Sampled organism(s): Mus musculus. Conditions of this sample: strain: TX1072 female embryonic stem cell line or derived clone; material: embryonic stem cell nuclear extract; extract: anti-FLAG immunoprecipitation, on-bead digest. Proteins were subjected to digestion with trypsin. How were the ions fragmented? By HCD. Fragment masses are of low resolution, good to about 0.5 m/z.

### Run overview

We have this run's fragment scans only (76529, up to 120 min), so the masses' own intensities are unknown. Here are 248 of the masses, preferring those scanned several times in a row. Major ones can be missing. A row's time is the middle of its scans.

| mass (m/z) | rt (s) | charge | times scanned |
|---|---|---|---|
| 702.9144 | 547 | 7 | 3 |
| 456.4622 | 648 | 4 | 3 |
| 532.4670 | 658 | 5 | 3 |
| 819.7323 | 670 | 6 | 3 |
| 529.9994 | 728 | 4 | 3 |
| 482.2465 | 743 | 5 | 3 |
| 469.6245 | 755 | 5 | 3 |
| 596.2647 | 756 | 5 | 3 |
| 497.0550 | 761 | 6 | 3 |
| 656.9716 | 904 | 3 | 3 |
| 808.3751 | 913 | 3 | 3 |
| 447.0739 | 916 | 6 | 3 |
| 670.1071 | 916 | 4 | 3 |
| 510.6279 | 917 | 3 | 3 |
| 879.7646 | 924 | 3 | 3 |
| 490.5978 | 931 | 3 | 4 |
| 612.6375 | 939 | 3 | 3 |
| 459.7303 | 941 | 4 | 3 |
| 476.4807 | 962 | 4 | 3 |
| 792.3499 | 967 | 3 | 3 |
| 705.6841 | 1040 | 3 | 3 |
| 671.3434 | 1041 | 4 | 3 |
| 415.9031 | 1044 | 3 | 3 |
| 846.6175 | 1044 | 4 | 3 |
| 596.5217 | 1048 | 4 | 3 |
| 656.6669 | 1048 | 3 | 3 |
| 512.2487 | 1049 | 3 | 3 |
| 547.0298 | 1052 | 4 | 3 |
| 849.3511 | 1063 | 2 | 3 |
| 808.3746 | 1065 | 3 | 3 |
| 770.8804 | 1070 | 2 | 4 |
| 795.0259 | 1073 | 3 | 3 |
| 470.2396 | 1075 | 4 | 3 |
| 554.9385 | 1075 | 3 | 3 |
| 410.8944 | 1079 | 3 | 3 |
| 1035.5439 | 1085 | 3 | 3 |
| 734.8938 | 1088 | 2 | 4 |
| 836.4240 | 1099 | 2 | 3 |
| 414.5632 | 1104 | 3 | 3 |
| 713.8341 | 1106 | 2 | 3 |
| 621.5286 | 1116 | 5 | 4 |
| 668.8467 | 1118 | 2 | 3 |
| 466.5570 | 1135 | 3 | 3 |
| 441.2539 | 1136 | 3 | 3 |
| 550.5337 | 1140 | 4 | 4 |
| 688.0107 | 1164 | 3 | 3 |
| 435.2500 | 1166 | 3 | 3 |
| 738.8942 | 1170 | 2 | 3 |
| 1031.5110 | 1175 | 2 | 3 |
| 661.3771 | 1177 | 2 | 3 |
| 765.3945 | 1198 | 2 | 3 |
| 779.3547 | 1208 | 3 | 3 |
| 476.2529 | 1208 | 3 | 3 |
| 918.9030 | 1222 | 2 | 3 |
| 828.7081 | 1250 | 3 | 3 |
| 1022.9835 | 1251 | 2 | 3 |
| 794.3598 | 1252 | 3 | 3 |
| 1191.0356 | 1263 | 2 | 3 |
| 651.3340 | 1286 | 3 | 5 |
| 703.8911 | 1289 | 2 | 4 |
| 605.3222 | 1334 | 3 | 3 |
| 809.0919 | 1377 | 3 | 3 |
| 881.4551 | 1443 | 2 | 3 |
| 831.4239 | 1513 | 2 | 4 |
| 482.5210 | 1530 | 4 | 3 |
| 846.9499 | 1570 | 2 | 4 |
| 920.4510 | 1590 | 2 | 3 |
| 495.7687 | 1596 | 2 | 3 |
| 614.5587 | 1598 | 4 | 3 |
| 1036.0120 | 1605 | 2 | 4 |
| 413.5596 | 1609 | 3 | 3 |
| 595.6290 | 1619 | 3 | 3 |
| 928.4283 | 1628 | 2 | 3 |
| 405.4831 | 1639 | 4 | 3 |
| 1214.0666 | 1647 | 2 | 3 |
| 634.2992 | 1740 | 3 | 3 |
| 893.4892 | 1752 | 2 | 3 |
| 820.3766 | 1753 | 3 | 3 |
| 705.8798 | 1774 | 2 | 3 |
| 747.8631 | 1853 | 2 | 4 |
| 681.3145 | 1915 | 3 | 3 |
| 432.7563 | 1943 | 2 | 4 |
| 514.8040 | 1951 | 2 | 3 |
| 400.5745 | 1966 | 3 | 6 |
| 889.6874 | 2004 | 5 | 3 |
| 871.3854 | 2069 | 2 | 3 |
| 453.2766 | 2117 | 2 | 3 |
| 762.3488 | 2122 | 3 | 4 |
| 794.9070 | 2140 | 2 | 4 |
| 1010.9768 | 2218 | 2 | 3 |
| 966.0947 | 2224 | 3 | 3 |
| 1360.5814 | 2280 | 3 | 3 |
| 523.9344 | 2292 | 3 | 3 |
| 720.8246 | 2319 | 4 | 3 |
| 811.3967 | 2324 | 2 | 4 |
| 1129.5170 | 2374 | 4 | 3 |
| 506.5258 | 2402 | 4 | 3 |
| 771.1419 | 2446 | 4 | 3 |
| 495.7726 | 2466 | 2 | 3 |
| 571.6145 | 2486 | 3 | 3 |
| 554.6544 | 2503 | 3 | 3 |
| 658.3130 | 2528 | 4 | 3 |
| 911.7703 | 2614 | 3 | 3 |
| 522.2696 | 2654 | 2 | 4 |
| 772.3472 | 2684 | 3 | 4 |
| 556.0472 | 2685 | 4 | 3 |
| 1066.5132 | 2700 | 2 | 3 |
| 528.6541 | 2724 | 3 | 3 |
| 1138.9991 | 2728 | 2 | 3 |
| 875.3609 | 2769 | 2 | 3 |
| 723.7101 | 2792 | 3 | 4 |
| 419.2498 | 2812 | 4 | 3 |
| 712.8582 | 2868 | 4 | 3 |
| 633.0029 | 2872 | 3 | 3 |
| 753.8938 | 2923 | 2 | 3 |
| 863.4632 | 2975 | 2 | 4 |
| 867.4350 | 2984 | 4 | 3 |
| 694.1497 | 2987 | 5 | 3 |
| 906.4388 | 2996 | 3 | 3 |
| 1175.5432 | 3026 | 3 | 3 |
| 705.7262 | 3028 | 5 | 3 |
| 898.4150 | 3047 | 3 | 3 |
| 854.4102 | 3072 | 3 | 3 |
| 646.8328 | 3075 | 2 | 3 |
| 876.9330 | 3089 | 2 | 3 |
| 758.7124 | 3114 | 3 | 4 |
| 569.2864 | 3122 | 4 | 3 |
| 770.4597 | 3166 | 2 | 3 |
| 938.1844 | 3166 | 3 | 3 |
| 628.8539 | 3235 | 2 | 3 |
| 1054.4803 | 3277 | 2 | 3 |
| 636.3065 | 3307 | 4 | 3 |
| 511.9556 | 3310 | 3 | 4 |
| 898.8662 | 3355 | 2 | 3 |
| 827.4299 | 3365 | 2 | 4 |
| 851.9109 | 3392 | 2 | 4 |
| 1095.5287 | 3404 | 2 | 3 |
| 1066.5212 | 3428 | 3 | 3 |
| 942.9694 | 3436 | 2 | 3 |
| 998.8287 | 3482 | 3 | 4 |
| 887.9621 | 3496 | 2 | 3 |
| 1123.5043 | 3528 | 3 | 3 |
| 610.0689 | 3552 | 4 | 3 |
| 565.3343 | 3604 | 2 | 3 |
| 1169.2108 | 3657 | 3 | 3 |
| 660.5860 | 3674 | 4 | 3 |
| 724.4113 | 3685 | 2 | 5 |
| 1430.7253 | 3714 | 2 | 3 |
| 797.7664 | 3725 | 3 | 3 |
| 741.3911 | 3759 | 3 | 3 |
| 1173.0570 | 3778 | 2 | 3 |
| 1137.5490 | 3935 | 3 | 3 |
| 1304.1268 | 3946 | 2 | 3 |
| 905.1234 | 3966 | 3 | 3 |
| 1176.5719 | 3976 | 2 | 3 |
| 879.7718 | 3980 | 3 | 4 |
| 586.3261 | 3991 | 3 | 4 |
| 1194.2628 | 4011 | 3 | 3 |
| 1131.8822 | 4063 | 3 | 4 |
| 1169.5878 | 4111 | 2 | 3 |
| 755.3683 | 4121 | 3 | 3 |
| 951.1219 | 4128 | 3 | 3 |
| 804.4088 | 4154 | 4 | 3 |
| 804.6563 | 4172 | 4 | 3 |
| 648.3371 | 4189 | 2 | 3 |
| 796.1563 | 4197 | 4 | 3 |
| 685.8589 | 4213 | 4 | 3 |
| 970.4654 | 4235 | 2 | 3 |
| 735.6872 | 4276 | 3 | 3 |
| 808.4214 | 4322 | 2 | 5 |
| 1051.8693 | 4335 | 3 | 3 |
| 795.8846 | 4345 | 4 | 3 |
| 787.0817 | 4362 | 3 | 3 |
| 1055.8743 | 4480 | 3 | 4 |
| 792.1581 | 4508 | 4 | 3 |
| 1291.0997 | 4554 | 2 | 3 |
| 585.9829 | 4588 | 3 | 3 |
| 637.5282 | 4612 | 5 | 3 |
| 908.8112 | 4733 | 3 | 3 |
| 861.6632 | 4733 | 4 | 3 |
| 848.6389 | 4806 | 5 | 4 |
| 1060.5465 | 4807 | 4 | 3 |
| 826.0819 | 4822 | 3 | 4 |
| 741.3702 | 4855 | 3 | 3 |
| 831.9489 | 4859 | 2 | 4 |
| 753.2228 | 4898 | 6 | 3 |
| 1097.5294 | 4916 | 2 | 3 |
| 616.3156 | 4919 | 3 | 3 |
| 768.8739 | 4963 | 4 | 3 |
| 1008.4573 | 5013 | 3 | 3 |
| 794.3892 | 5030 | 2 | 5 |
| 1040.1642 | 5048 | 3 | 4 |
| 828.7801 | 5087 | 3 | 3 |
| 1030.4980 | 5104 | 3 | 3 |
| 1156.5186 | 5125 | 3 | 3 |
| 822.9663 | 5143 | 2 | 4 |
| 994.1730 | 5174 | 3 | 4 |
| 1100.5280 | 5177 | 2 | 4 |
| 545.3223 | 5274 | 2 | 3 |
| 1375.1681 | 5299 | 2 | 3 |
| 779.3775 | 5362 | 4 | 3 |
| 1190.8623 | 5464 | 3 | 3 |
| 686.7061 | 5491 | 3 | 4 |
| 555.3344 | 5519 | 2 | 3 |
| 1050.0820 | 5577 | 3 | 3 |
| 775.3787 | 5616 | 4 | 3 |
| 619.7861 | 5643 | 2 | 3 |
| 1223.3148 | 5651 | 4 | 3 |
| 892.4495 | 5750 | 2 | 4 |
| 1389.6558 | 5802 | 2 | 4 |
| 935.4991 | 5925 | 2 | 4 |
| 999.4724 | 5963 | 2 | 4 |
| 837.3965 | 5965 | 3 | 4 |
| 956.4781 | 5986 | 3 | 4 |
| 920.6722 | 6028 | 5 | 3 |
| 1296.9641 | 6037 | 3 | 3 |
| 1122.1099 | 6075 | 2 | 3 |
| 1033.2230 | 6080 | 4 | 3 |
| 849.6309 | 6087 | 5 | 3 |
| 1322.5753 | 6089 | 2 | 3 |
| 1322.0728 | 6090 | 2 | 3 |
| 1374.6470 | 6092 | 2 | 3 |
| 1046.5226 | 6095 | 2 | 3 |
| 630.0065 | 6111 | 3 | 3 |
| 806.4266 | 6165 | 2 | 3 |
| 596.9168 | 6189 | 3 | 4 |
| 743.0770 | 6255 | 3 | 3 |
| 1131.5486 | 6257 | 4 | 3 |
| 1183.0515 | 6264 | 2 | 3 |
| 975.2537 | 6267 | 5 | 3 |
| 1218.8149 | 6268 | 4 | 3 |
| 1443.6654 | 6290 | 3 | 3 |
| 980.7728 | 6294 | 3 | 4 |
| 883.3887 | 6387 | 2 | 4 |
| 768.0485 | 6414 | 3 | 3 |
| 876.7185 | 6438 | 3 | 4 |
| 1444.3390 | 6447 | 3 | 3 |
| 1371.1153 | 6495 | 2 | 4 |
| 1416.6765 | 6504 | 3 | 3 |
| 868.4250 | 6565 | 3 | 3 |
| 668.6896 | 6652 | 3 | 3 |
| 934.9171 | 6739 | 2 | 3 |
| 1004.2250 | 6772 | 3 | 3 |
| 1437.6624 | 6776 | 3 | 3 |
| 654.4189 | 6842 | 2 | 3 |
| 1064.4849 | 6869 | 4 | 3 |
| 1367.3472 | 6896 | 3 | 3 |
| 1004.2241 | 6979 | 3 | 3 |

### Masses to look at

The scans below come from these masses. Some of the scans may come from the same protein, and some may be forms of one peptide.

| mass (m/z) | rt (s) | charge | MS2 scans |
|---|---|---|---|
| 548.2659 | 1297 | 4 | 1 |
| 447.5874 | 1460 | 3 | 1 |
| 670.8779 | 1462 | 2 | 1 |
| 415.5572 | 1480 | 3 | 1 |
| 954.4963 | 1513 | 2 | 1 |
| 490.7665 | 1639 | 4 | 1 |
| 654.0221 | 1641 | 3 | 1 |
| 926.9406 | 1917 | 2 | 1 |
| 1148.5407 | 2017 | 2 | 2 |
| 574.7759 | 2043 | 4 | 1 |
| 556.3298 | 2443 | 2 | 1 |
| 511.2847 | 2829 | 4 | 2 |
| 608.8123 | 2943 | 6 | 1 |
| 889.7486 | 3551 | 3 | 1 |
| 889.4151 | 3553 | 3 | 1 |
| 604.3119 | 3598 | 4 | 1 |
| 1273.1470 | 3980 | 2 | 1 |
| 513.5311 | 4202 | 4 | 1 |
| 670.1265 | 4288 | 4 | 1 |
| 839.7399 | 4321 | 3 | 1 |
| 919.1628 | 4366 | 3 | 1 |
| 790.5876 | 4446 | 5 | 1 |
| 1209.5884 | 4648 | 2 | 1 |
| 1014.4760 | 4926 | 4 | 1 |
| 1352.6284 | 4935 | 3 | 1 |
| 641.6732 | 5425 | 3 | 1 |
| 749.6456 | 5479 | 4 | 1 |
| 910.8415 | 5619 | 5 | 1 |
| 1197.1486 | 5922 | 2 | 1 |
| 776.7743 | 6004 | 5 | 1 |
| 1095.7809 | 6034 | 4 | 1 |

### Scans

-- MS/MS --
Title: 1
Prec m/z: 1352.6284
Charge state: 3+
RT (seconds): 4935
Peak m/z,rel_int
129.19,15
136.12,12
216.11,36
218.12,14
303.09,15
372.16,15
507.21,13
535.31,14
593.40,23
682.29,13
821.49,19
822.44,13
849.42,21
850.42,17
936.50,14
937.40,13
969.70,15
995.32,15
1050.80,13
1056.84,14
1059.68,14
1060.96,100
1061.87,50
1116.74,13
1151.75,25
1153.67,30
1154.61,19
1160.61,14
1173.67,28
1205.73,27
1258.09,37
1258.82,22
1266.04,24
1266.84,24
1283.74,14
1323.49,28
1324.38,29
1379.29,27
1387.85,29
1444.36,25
Annotation: 218.12 y2; 593.40 y5; 821.49 y7; 936.50 y8; 1116.74 y19++; 1173.67 y20++; 1266.04 y22++; 1323.49 y23++; 1387.85 y24++; 1444.36 y25++; 216.11 b2; 303.09 b3; 682.29 b6; 129.19 y1-H2O; 1160.61 y10-NH3; 372.16 b4-H2O; 535.31 b5-H2O; 136.12 immonium Y; 822.44 y7 13C
Candidate: SQSSYESVTSIIQN[+0.9840]GQNDQGDRQPEEQLDLDFVEAK - low, 50%; SQSSYESVTSIIQNGQNDQGDRQ[+0.9840]PEEQLDLDFVEAK - very low, 5%; SQSSYESVTSIIQNGQNDQGDRQPEEQLDLDFVEAK selected as M+1 - very low, 5%; SQSSYESVTSIIQNGQNDQGDRQPEEQ[+0.9840]LDLDFVEAK - very low, 5%

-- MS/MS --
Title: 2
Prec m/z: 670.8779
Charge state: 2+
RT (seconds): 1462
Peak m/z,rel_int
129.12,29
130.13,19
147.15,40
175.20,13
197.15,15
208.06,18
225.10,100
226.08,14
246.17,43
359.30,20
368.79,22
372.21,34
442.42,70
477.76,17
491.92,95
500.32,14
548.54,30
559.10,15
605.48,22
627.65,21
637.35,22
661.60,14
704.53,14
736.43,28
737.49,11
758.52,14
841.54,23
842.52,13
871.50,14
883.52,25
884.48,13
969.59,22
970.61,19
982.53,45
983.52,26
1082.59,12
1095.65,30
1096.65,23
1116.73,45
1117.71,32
Annotation: 147.15 y1; 246.17 y2; 359.30 y3; 605.48 y5; 704.53 y6; 841.54 y7; 969.59 y8; 1116.73 y9; 559.10 y9++; 627.65 y10++; 225.10 b2; 372.21 b3; 500.32 b4; 637.35 b5; 736.43 b6; 368.79 b6++; 883.52 b7; 442.42 b7++; 982.53 b8; 491.92 b8++; 1095.65 b9; 548.54 b9++; 129.12 y1-H2O; 208.06 b2-NH3; 197.15 a2; 737.49 b6 13C; 842.52 y7 13C; 884.48 b7 13C; 983.52 b8 13C; 1096.65 b9 13C; 1117.71 y9 13C
Candidate: SHFQHVFVIVK - very high, 99%

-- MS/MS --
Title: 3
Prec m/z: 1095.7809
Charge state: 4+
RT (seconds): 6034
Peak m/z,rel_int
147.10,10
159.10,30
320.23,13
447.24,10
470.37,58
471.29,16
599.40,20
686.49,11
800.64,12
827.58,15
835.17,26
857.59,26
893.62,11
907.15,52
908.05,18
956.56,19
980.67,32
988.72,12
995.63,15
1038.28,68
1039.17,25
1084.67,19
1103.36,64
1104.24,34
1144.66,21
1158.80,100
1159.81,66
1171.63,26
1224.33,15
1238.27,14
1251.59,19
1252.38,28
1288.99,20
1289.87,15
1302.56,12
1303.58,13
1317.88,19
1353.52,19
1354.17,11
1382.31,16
Annotation: 147.10 y1; 470.37 y4; 599.40 y5; 827.58 y7; 956.56 y8; 1084.67 y9; 1171.63 y10; 1302.56 y11; 800.64 b15++; 857.59 b16++; 907.15 b17++; 980.67 b18++; 1038.28 b19++; 1158.80 b21++; 1251.59 b22++; 835.17 b22+++; 159.10 immonium W; 471.29 y4 13C
Candidate: AAVAAHIQEVTHNQENVFDLQWMEVTDMSQEDIEPLLK selected as M+1 - high, 85%

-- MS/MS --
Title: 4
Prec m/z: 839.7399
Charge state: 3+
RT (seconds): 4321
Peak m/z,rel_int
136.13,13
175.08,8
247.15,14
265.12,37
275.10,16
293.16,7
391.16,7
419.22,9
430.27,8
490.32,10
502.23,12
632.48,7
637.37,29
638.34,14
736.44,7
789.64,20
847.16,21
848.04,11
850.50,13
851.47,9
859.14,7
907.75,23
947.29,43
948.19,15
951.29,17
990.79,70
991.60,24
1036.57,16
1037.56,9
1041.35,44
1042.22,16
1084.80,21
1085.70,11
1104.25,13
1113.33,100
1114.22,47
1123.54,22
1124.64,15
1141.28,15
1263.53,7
Annotation: 175.08 y1; 490.32 y4; 637.37 y5; 736.44 y6; 850.50 y7; 1036.57 y9; 1123.54 y10; 789.64 y14++; 847.16 y15++; 947.29 y17++; 990.79 y18++; 1041.35 y19++; 1084.80 y20++; 1113.33 y21++; 293.16 b2; 1104.25 y21-H2O++; 275.10 b2-H2O; 1263.53 b12-H2O; 632.48 b12-H2O++; 265.12 a2; 419.22 y3 or b4-H2O; 136.13 immonium Y; 638.34 y5 13C; 851.47 y7 13C; 1037.56 y9 13C; 1124.64 y10 13C
Candidate: EYGSTSSIDRQGLSGENVFAMLR - very high, 99%

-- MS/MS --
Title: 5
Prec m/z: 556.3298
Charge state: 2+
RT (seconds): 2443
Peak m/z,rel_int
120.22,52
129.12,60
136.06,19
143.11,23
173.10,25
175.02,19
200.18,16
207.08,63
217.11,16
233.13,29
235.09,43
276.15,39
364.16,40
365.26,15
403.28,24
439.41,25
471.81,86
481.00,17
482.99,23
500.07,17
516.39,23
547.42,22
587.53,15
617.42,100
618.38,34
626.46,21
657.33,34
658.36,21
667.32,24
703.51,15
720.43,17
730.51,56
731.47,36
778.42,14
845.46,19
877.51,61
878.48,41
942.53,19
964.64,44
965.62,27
Annotation: 403.28 y4; 516.39 y5; 617.42 y6; 730.51 y7; 877.51 y8; 439.41 y8++; 964.64 y9; 482.99 y9++; 235.09 b2; 129.12 y1-H2O; 217.11 b2-H2O; 364.16 b3-H2O; 207.08 a2; 547.42 parent-H2O++; 618.38 y6 13C; 878.48 y8 13C
Candidate: FSFITLGAKK - very high, 99%

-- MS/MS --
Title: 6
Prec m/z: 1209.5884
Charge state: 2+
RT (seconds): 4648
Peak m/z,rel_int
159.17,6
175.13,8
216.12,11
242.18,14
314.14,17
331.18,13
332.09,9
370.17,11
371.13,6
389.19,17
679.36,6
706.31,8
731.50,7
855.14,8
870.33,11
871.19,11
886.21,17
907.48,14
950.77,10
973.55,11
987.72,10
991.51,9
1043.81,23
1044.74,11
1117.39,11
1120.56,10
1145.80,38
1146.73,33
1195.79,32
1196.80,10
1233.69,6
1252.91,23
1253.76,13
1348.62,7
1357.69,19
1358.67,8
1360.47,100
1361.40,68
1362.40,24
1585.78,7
Annotation: 731.50 y6; 991.51 y8; 1120.56 y9; 1233.69 y10; 1348.62 y11; 242.18 b2; 370.17 b3; 973.55 y8-H2O
Candidate: IQQLESELQ[+0.9840]DLEMENQTLQK - low, 50%; IQQ[+0.9840]LESELQDLEMENQTLQK - very low, 30%

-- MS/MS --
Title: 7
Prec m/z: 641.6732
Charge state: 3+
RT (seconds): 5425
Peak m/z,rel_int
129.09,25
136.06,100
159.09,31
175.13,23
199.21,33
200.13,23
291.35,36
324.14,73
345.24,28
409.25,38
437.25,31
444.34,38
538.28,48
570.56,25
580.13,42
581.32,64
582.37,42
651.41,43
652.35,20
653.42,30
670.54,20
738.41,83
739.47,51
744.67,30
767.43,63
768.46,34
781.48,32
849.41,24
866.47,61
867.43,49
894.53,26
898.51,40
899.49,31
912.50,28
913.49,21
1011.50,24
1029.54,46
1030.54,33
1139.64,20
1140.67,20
Annotation: 175.13 y1; 345.24 y3; 444.34 y4; 581.32 y5; 291.35 y5++; 767.43 y6; 898.51 y7; 1011.50 y8; 1139.64 y10; 570.56 y10++; 670.54 y12++; 324.14 b3; 437.25 b4; 912.50 b9; 894.53 b9-H2O; 159.09 immonium W; 768.46 y6 13C
Candidate: DAHLFSIGAIMWHVVAR - very high, 99%

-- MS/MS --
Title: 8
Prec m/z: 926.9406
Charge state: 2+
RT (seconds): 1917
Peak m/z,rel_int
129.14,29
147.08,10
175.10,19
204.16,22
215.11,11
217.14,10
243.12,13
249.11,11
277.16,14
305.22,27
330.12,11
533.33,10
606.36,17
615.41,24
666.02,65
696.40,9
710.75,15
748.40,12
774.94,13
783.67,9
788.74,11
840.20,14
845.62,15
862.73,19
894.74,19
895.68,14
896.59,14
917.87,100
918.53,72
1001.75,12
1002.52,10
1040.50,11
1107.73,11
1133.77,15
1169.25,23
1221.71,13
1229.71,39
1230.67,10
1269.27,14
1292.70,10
Annotation: 147.08 y1; 204.16 y2; 305.22 y3; 606.36 y6; 1229.71 y12; 666.02 y13++; 862.73 y16++; 277.16 b2; 774.94 b14++; 129.14 y1-H2O; 249.11 a2; 615.41 y12++ or b11-H2O++; 917.87 parent-H2O++; 1230.67 y12 13C
Candidate: EFMDTPGERSPSTLTGK - very high, 99%

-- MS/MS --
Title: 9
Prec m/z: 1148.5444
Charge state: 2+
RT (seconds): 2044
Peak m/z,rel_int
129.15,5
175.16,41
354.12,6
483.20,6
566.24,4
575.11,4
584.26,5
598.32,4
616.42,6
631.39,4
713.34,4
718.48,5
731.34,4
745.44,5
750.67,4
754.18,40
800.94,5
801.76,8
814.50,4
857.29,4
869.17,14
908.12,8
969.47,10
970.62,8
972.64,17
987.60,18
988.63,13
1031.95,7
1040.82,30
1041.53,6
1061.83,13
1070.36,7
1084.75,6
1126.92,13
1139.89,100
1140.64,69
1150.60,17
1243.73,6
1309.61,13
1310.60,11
Annotation: 175.16 y1; 616.42 y5; 745.44 y6; 987.60 y8; 1040.82 y17++; 354.12 b3; 483.20 b4; 584.26 b5; 731.34 b6; 1309.61 b11; 1061.83 b18++; 969.47 y8-H2O; 566.24 b5-H2O; 713.34 b6-H2O; 1139.89 parent-H2O++; 988.63 y8 13C; 1310.60 b11 13C
Candidate: SEHETFKFTSDLEEGRLDR - very high, 99%

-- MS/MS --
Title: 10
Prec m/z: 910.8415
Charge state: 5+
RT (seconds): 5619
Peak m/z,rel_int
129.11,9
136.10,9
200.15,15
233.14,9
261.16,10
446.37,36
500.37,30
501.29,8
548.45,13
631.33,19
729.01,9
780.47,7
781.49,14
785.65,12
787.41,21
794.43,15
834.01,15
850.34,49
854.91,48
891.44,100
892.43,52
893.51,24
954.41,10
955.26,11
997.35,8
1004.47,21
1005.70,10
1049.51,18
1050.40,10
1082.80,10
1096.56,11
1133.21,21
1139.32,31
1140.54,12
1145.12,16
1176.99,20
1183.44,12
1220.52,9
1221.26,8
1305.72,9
Annotation: 500.37 y4; 631.33 y5; 794.43 y6; 891.44 y7; 446.37 y7++; 1004.47 y8; 1305.72 y11; 200.15 b2; 729.01 b14++; 785.65 b15++; 1145.12 b30+++; 1220.52 b32+++; 1049.51 b19++ or b27+++; 136.10 immonium Y; 501.29 y4 13C; 892.43 y7 13C
Candidate: AQLDNKTDSTGTHSLYTTYKDFELMFHVSTLLPYMPNNR selected as M+1 - moderate, 80%; AQLDN[+0.9840]KTDSTGTHSLYTTYKDFELMFHVSTLLPYMPNNR - very low, 5%

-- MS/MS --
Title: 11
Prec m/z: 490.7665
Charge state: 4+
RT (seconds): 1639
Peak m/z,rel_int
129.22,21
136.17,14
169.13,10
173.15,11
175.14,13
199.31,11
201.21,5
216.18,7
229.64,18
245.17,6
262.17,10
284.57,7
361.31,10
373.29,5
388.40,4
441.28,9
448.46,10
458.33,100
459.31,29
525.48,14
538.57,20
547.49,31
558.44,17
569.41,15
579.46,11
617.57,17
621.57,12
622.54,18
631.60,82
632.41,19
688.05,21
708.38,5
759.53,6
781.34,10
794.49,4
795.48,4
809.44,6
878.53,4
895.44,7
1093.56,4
Annotation: 175.14 y1; 262.17 y2; 361.31 y3; 458.33 y4; 229.64 y4++; 216.18 b2; 895.44 b7; 448.46 b7++; 1093.56 b9; 547.49 b9++; 631.60 b11++; 688.05 b12++; 245.17 y2-NH3; 569.41 y5-NH3; 878.53 b7-NH3; 538.57 b9-H2O++; 622.54 b11-H2O++; 441.28 y4-NH3 or y12+++; 459.31 y4 13C
Candidate: NTTWHRVPTPALQPVSR - very high, 99%

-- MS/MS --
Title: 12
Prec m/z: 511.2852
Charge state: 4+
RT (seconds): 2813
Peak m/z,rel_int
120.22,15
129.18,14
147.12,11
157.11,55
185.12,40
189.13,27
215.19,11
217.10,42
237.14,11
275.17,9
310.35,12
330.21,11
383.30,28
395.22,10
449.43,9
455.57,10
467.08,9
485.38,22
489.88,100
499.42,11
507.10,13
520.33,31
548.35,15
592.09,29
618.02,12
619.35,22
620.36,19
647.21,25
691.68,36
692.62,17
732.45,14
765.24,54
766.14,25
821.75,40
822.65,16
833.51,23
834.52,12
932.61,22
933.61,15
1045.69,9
Annotation: 147.12 y1; 383.30 y3; 520.33 y4; 619.35 y5; 310.35 y5++; 732.45 y6; 833.51 y7; 932.61 y8; 467.08 y8++; 1045.69 y9; 592.09 y10++; 395.22 y10+++; 691.68 y12++; 765.24 y13++; 821.75 y14++; 185.12 b2; 499.42 b9++; 129.18 y1-H2O; 157.11 a2; 507.10 parent-H2O++++; 120.22 immonium F; 834.52 y7 13C; 933.61 y8 13C
Candidate: SPSELFAQHIVTIVHHVK - very high, 99%

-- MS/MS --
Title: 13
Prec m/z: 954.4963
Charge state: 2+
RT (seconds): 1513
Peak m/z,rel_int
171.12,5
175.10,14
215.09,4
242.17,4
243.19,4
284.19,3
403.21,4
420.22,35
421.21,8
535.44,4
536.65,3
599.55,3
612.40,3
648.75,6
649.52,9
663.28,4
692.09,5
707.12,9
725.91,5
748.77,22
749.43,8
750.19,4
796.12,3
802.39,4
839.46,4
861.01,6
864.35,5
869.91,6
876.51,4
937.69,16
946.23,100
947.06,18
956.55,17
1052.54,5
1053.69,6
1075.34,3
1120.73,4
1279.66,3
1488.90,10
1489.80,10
Annotation: 175.10 y1; 420.22 y3; 663.28 y5; 535.44 y8++; 599.55 y9++; 648.75 y10++; 748.77 y12++; 869.91 y14++; 171.12 b2; 284.19 b3; 612.40 b6; 839.46 b8; 1488.90 b13; 403.21 y3-NH3; 802.39 y6-NH3; 1052.54 y8-NH3; 1279.66 y10-NH3; 421.21 y3 13C; 1489.80 b13 13C
Candidate: AVLQAEVQHLRQDNMR - very high, 99%

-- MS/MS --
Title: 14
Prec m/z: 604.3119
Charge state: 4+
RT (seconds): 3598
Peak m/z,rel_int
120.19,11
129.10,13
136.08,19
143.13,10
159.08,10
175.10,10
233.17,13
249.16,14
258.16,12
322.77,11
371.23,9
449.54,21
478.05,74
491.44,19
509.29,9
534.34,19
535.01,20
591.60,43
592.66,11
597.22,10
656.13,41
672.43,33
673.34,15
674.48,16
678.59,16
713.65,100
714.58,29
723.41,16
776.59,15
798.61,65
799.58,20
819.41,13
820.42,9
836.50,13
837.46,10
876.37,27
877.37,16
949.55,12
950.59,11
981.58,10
Annotation: 175.10 y1; 449.54 y8++; 478.05 y9++; 534.34 y10++; 591.60 y11++; 656.13 y12++; 713.65 y13++; 798.61 y15++; 509.29 b4; 672.43 b5; 819.41 b6; 876.37 b7; 674.48 b11++; 249.16 b2-H2O; 120.19 immonium F; 136.08 immonium Y; 673.34 b5 13C; 877.37 b7 13C
Candidate: EHQNYFGIDENLGPVAVSIRR - very high, 99%

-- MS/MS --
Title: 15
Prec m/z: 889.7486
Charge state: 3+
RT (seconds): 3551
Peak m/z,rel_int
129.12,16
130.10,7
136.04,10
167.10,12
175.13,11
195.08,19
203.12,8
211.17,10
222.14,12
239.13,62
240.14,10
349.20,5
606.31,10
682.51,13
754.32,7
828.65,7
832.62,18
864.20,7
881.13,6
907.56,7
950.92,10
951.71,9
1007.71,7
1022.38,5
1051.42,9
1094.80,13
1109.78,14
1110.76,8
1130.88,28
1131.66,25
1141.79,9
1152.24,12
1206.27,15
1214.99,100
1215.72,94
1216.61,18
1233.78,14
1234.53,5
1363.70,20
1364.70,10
Annotation: 349.20 y3; 175.13 y3++; 606.31 y6; 1141.79 y10; 1130.88 y20++; 1214.99 y22++; 239.13 b2; 129.12 y1-H2O; 211.17 a2
Candidate: THPAPSMGSLRNEFWFSDGSLSDK selected as M+1 - low, 50%; THPAPSMGSLRN[+0.9840]EFWFSDGSLSDK - very low, 5%

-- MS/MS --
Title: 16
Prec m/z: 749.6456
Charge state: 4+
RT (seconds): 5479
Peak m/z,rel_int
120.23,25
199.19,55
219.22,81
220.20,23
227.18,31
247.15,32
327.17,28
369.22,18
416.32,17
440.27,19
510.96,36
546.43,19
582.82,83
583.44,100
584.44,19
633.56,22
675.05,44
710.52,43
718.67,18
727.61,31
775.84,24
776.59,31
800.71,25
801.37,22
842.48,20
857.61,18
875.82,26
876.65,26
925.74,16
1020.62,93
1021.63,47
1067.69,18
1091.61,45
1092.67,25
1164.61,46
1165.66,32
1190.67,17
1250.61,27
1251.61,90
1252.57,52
Annotation: 369.22 y3; 583.44 y5; 1067.69 y9; 1164.61 y10; 582.82 y10++; 633.56 y11++; 727.61 y13++; 800.71 y14++; 857.61 y15++; 842.48 b8; 718.67 y19+++ or y13-H2O++; 120.23 immonium F; 584.44 y5 13C; 1165.66 y10 13C
Candidate: SSILEQALPNDILFSTTPPYHSTLPPR selected as M+1 - high, 90%

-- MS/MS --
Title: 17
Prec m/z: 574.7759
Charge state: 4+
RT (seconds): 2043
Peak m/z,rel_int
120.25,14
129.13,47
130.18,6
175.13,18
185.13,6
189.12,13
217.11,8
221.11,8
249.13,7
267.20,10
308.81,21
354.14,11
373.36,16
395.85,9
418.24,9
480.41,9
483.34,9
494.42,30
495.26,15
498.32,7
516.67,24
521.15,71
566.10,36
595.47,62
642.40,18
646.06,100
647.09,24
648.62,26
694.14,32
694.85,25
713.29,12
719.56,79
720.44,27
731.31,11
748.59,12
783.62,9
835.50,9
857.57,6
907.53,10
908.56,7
Same neutral mass as scan 9, in a different charge state and at about the same time. Shared peaks include scan 9's b3, b4, b6 and y1.
Annotation: 175.13 y1; 308.81 y5++; 373.36 y6++; 494.42 y8++; 595.47 y10++; 646.06 y11++; 719.56 y12++; 783.62 y13++; 907.53 y15++; 648.62 y16+++; 694.14 y17+++; 217.11 b2; 354.14 b3; 483.34 b4; 731.31 b6; 713.29 b6-H2O; 189.12 a2; 120.25 immonium F
Candidate: SEHETFKFTSDLEEGRLDR - very high, 99%

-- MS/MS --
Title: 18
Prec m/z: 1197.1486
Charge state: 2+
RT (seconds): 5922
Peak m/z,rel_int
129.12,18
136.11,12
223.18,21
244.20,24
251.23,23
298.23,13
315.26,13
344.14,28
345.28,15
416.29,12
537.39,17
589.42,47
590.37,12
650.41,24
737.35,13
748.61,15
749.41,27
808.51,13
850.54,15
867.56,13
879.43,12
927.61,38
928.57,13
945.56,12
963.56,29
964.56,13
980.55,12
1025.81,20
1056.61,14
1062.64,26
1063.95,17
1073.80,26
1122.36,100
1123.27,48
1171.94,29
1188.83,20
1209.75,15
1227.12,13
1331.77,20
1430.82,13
Annotation: 244.20 y2; 345.28 y3; 589.42 y5; 927.61 y9; 1056.61 y10; 1331.77 y12; 1430.82 y13; 251.23 b2; 537.39 b5; 650.41 b6; 749.41 b7; 850.54 b8; 963.56 b9; 1062.64 b10; 1209.75 b11; 129.12 y1-H2O; 945.56 b9-H2O; 223.18 a2; 590.37 y5 13C; 928.57 y9 13C; 964.56 b9 13C
Candidate: HIGNDIVTIVFQEPGALPFTPK - very high, 99%

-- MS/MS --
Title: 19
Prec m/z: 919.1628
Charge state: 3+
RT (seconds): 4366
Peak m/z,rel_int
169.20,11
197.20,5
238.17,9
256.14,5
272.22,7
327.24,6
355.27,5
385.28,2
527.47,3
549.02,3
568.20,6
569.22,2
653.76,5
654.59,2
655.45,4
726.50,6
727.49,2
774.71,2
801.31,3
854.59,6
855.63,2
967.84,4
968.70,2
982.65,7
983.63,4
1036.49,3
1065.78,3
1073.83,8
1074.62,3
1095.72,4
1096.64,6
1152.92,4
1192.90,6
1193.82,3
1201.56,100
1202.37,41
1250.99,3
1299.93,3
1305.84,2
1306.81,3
Annotation: 272.22 y2; 385.28 y3; 527.47 y5; 655.45 y6; 726.50 y7; 854.59 y8; 982.65 y9; 1095.72 y10; 1305.84 y12; 967.84 y17++; 1073.83 y19++; 1152.92 y21++; 1201.56 y22++; 1250.99 y23++; 256.14 b3; 355.27 b4; 774.71 b15++; 238.17 b3-H2O; 169.20 b4-H2O++; 327.24 a4; 727.49 y7 13C; 855.63 y8 13C; 983.63 y9 13C
Candidate: ASPVPGTPDRLQCQPLLQQAQAAIPR - very high, 99%

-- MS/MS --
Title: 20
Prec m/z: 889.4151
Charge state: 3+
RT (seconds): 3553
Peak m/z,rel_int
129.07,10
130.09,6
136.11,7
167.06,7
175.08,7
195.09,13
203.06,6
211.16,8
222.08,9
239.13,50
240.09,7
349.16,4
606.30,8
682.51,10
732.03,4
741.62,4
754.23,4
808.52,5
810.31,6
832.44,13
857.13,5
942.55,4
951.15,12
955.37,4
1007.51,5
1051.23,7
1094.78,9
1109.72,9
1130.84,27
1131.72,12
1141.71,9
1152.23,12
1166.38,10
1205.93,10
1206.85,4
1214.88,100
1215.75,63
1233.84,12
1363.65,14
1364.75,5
Annotation: 349.16 y3; 175.08 y3++; 606.30 y6; 808.52 y8; 955.37 y9; 1141.71 y10; 1130.84 y20++; 1166.38 y21++; 1214.88 y22++; 810.31 y22+++; 239.13 b2; 129.07 y1-H2O; 222.08 b2-NH3; 195.09 b4-H2O++; 211.16 a2; 1205.93 y22-H2O++ or y22-NH3++
Candidate: THPAPSMGSLRNEFWFSDGSLSDK - high, 90%

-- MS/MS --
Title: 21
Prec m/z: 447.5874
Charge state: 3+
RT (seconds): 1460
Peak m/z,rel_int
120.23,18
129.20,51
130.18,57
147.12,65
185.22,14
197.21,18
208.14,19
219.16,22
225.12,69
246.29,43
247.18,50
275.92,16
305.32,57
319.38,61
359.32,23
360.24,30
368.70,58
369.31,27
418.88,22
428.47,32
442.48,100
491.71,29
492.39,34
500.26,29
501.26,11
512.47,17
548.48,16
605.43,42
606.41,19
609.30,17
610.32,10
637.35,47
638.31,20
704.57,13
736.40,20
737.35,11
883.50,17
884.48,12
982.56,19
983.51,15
Same neutral mass as scan 2, in a different charge state and at about the same time. The peaks in common include that scan's b8, b8++, b9++, y1, y2, y3, y5 and y6.
Annotation: 147.12 y1; 246.29 y2; 359.32 y3; 605.43 y5; 704.57 y6; 418.88 y10+++; 225.12 b2; 500.26 b4; 637.35 b5; 319.38 b5++; 736.40 b6; 368.70 b6++; 883.50 b7; 442.48 b7++; 982.56 b8; 491.71 b8++; 548.48 b9++; 129.20 y1-H2O; 197.21 a2; 120.23 immonium F; 501.26 b4 13C; 606.41 y5 13C; 638.31 b5 13C; 737.35 b6 13C; 884.48 b7 13C; 983.51 b8 13C
Candidate: SHFQHVFVIVK - very high, 99%

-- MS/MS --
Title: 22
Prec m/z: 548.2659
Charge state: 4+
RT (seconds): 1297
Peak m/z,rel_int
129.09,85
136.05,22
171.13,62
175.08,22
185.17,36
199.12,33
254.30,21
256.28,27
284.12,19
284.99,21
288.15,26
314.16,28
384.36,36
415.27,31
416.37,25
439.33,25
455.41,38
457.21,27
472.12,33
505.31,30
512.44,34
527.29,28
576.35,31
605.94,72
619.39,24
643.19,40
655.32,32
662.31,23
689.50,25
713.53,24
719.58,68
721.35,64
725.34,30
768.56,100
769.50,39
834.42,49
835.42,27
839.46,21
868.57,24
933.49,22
Annotation: 721.35 y6; 834.42 y7; 933.49 y8; 719.58 y13++; 768.56 y14++; 868.57 y16++; 199.12 b2; 455.41 b4; 655.32 b6; 839.46 b8; 129.09 y1-H2O; 171.13 a2; 835.42 y7 13C
Candidate: VVKQPCPSDGDMVIDEDKSK - high, 90%

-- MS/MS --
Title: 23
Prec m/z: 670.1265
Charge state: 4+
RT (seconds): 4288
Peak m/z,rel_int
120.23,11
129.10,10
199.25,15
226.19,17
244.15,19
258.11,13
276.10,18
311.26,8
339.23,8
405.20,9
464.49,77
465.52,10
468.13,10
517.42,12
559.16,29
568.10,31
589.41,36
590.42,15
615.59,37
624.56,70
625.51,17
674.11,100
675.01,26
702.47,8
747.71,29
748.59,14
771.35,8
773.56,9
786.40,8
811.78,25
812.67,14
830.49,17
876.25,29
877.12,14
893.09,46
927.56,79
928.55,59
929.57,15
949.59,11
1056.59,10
Relative to scan 18, the neutral mass is about 284.19 Da heavier. The peaks in common include that scan's y2, y5, y9 and y10.
Annotation: 244.15 y2; 589.41 y5; 702.47 y6; 773.56 y7; 830.49 y8; 927.56 y9; 464.49 y9++; 1056.59 y10; 468.13 b8++; 568.10 b10++; 624.56 b11++; 674.11 b12++; 747.71 b13++; 811.78 b14++; 876.25 b15++; 129.10 y1-H2O; 226.19 y2-H2O; 405.20 b3-NH3; 517.42 b9++ or b4-H2O; 120.23 immonium F; 590.42 y5 13C; 928.55 y9 13C
Candidate: KRHIGNDIVTIVFQEPGALPFTPK - very high, 99%

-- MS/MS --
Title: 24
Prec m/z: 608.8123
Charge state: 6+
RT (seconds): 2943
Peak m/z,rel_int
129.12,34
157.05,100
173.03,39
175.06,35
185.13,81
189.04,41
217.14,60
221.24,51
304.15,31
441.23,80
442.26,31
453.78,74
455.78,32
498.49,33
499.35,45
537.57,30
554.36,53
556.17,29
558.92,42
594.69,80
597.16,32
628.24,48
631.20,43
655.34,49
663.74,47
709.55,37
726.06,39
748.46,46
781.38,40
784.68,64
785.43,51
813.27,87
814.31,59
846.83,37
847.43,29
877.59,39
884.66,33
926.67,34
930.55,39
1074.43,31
Annotation: 175.06 y1; 304.15 y2; 441.23 y3; 554.36 y4; 655.34 y5; 930.55 y8; 1074.43 y10; 537.57 y10++; 926.67 y16++; 663.74 y17+++; 709.55 y18+++; 846.83 y22+++; 884.66 y23+++; 185.13 b2; 499.35 b9++; 556.17 b10++; 157.05 a2 or y1-H2O; 442.26 y3 13C
Candidate: SPSELFAQHIVTIVHHVKEHHFGSSGMTLHER - very high, 99%

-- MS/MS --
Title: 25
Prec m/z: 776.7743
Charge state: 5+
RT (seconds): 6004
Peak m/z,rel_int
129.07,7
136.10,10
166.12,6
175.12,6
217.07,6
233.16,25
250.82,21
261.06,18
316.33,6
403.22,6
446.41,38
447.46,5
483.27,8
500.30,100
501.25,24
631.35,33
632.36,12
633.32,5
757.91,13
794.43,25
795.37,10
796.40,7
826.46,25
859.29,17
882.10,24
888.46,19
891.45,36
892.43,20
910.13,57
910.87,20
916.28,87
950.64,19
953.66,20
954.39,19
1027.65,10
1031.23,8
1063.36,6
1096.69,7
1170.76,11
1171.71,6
Annotation: 175.12 y1; 403.22 y3; 500.30 y4; 250.82 y4++; 631.35 y5; 316.33 y5++; 794.43 y6; 891.45 y7; 446.41 y7++; 910.87 y15++; 217.07 b2; 1063.36 b10; 910.13 b16++; 1031.23 b18++; 826.46 b21+++; 859.29 b22+++; 888.46 b23+++; 483.27 y4-NH3; 136.10 immonium Y; 501.25 y4 13C; 632.36 y5 13C; 795.37 y6 13C; 892.43 y7 13C
Candidate: TDSTGTHSLYTTYKDFELMFHVSTLLPYMPNNR - high, 90%

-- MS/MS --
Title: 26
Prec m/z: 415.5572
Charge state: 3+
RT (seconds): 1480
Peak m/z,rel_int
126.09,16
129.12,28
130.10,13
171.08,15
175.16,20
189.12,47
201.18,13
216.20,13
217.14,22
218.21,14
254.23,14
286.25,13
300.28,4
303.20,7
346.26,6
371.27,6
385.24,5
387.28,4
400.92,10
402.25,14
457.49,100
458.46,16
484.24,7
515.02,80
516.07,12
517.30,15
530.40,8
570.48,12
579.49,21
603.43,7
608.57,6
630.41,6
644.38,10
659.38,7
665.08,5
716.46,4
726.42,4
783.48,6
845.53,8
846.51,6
Annotation: 175.16 y1; 303.20 y2; 402.25 y3; 644.38 y5; 400.92 y6++; 457.49 y7++; 515.02 y8++; 579.49 y9++; 217.14 b2; 286.25 y2-NH3; 385.24 y3-NH3; 783.48 y6-NH3; 570.48 y9-H2O++; 189.12 a2
Candidate: SEDIREIVQR - very high, 99%

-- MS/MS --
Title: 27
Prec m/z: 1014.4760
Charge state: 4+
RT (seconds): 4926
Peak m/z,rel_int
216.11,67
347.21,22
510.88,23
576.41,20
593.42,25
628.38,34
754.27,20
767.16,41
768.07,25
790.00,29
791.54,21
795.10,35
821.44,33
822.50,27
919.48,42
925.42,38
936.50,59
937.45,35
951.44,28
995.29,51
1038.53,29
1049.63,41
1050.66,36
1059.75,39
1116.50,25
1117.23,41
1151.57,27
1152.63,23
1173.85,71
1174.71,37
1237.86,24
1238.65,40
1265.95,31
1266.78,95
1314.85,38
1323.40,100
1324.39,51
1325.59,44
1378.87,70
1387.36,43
Annotation: 347.21 y3; 593.42 y5; 821.44 y7; 936.50 y8; 1049.63 y9; 767.16 y13++; 995.29 y17++; 1116.50 y19++; 1173.85 y20++; 1237.86 y21++; 1265.95 y22++; 1387.36 y24++; 925.42 y24+++; 216.11 b2; 791.54 b15++; 576.41 y5-NH3; 951.44 b9-H2O; 1038.53 b10-H2O; 1151.57 b11-H2O; 1323.40 y23++ or y35+++; 937.45 y8 13C; 1152.63 b11-H2O 13C
Candidate: SQSSYESVTSIIQNGQNDQGDRQPEEQLDLDFVEAK - high, 90%

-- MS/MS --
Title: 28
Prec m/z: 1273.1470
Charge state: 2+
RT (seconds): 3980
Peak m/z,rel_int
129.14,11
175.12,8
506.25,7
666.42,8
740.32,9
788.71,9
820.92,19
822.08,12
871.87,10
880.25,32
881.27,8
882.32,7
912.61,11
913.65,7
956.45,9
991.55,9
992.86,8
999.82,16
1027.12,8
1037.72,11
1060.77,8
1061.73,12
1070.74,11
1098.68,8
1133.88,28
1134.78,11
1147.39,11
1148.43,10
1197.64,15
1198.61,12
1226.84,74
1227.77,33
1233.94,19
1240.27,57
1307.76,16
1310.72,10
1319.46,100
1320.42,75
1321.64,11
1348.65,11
Annotation: 991.55 y8; 1348.65 y11; 740.32 b6; 956.45 b8; 1197.64 b10; 129.14 y1-H2O; 1198.61 b10 13C
Candidate: KIQQLESELQDLEMENQTLQK - high, 90%

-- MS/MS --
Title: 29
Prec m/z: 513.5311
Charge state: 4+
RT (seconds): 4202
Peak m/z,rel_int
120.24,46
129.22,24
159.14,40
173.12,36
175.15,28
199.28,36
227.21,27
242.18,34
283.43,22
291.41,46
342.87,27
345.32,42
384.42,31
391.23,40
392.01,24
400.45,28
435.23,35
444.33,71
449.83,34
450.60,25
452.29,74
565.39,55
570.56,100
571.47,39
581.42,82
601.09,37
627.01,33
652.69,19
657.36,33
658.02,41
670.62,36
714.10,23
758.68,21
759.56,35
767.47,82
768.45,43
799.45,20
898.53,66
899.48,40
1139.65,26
Compared with scan 7, this peptide measures about 128.10 Da heavier. The peaks in common include that scan's y4, y5, y5++, y6, y7, y10, y10++ and y12++. Moved by the same mass: that scan's b3 to 452.29 (b4 here), b4 to 565.39 (b5 here).
Annotation: 175.15 y1; 345.32 y3; 444.33 y4; 581.42 y5; 291.41 y5++; 767.47 y6; 384.42 y6++; 898.53 y7; 449.83 y7++; 1139.65 y10; 570.56 y10++; 627.01 y11++; 670.62 y12++; 452.29 b4; 565.39 b5; 283.43 b5++; 799.45 b7; 400.45 b7++; 435.23 b4-NH3; 120.24 immonium F; 159.14 immonium W; 768.45 y6 13C; 899.48 y7 13C
Candidate: KDAHLFSIGAIMWHVVAR - very high, 99%

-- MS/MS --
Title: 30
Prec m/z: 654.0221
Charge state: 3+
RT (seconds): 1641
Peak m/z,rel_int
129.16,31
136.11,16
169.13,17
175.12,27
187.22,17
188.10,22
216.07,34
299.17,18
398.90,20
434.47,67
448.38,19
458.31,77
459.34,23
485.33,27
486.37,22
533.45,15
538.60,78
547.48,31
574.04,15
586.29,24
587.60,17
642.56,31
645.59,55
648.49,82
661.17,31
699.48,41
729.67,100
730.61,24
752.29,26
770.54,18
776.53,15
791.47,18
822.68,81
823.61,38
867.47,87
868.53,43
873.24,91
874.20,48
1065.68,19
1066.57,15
The same neutral mass as scan 11, at another charge and at about the same time. Shared peaks include that scan's b2, b7++, b9++, y1 and y4.
Annotation: 175.12 y1; 458.31 y4; 586.29 y5; 699.48 y6; 770.54 y7; 867.47 y8; 434.47 y8++; 1065.68 y10; 533.45 y10++; 661.17 y12++; 729.67 y13++; 822.68 y14++; 873.24 y15++; 216.07 b2; 398.90 b6++; 448.38 b7++; 547.48 b9++; 574.04 y11-H2O++; 299.17 b3-H2O; 791.47 b14-H2O++; 188.10 a2; 752.29 b13++ or y7-H2O; 459.34 y4 13C; 868.53 y8 13C; 1066.57 y10 13C
Candidate: NTTWHRVPTPALQPVSR - very high, 99%

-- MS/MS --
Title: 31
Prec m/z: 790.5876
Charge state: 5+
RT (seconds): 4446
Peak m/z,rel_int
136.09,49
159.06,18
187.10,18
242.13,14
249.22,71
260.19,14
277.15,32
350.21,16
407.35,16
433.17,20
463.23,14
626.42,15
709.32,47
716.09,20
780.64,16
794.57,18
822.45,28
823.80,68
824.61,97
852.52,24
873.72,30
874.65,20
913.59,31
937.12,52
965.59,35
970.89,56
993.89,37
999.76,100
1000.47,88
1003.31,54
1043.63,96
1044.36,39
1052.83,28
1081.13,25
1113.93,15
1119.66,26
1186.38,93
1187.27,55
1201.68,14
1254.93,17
Annotation: 260.19 y2; 407.35 y3; 852.52 y7; 965.59 y8; 1201.68 y10; 716.09 y12++; 780.64 y13++; 1003.31 y18++; 1052.83 y19++; 1186.38 y22++; 1254.93 y23++; 913.59 y25+++; 937.12 y26+++; 970.89 y27+++; 999.76 y28+++; 1081.13 y30+++; 1119.66 y31+++; 277.15 b2; 463.23 b4; 709.32 b6; 822.45 b7; 249.22 a2; 1043.63 y29+++ or y19-H2O++; 136.09 immonium Y
Candidate: IYGEMDIMSTATQHPAVVGDSVSETQHVLSKDDFLK - very high, 99%

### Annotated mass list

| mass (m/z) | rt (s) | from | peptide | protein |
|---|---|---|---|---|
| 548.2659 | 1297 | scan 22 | VVKQPCPSDGDMVIDEDKSK | Psip1 |
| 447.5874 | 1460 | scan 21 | SHFQHVFVIVK | Sipa1l2 |
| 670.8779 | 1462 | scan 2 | SHFQHVFVIVK | Sipa1l2 |
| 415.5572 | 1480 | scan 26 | SEDIREIVQR | Sipa1l2 |
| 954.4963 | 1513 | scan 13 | AVLQAEVQHLRQDNMR | Sipa1l2 |
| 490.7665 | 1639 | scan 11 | NTTWHRVPTPALQPVSR | Sipa1l2 |
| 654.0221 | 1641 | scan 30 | NTTWHRVPTPALQPVSR | Sipa1l2 |
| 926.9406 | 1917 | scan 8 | EFMDTPGERSPSTLTGK | Sipa1l2 |
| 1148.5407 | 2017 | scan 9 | SEHETFKFTSDLEEGRLDR | Sipa1l2 |
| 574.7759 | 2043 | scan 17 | SEHETFKFTSDLEEGRLDR | Sipa1l2 |
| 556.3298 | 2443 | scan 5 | FSFITLGAKK | Sipa1l2 |
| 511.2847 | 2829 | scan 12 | SPSELFAQHIVTIVHHVK | Thrap3 |
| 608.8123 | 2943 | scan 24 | SPSELFAQHIVTIVHHVKEHHFGSSGMTLHER | Thrap3 |
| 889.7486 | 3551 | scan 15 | THPAPSMGSLRNEFWFSDGSLSDK selected as M+1 (uncertain) | Sipa1l2, if the peptide is right |
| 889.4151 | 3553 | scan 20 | THPAPSMGSLRNEFWFSDGSLSDK | Sipa1l2 |
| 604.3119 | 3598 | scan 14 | EHQNYFGIDENLGPVAVSIRR | Sipa1l2 |
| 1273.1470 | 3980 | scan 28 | KIQQLESELQDLEMENQTLQK | Ccdc88a |
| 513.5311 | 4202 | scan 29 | KDAHLFSIGAIMWHVVAR | Sipa1l2 |
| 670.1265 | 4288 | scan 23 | KRHIGNDIVTIVFQEPGALPFTPK | Sipa1l2 |
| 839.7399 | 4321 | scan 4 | EYGSTSSIDRQGLSGENVFAMLR | Sipa1l2 |
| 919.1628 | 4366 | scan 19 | ASPVPGTPDRLQCQPLLQQAQAAIPR | Sipa1l2 |
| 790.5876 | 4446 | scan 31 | IYGEMDIMSTATQHPAVVGDSVSETQHVLSKDDFLK | Sipa1l2 |
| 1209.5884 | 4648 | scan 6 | IQQLESELQ[+0.9840]DLEMENQTLQK (only a guess) | Ccdc88a, if the peptide is right |
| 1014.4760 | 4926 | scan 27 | SQSSYESVTSIIQNGQNDQGDRQPEEQLDLDFVEAK | Sipa1l2 |
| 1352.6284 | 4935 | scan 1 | SQSSYESVTSIIQN[+0.9840]GQNDQGDRQPEEQLDLDFVEAK (only a guess) | Sipa1l2, if the peptide is right |
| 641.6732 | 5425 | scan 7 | DAHLFSIGAIMWHVVAR | Sipa1l2 |
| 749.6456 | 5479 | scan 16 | SSILEQALPNDILFSTTPPYHSTLPPR selected as M+1 | Sipa1l2 |
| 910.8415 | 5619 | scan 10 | AQLDNKTDSTGTHSLYTTYKDFELMFHVSTLLPYMPNNR selected as M+1 (uncertain) | Sipa1l2 |
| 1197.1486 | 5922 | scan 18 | HIGNDIVTIVFQEPGALPFTPK | Sipa1l2 |
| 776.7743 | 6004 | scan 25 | TDSTGTHSLYTTYKDFELMFHVSTLLPYMPNNR | Sipa1l2 |
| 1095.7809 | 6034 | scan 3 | AAVAAHIQEVTHNQENVFDLQWMEVTDMSQEDIEPLLK selected as M+1 | Ccdc88a |

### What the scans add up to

- Scans 2, 4, 5, 7, 8, 9, 10, 11, 13, 14, 16, 17, 18, 19, 20, 21, 23, 25, 26, 27, 29, 30 and 31: 20 peptides of Signal-induced proliferation-associated 1-like protein 2 (Sipa1l2, Q80TE4). These scans cover residues 104-139, 192-214, 301-319, 496-516, 656-694, 700-723, 727-737, 829-838, 846-863, 930-939, 1064-1106, 1420-1455, 1506-1556, 1641-1657 and 1680-1695 of its 1722 residues. Scans 1 and 15 may belong here too.
- Scans 3 and 28: 2 peptides of Girdin (Ccdc88a, Q5SNZ0). These scans cover residues 154-191 and 778-798 of its 1873 residues. Scan 6 may belong here too.
- Scans 12 and 24: 2 peptides of Thyroid hormone receptor-associated protein 3 (Thrap3, Q569Z6). These scans cover residues 619-650 of its 951 residues.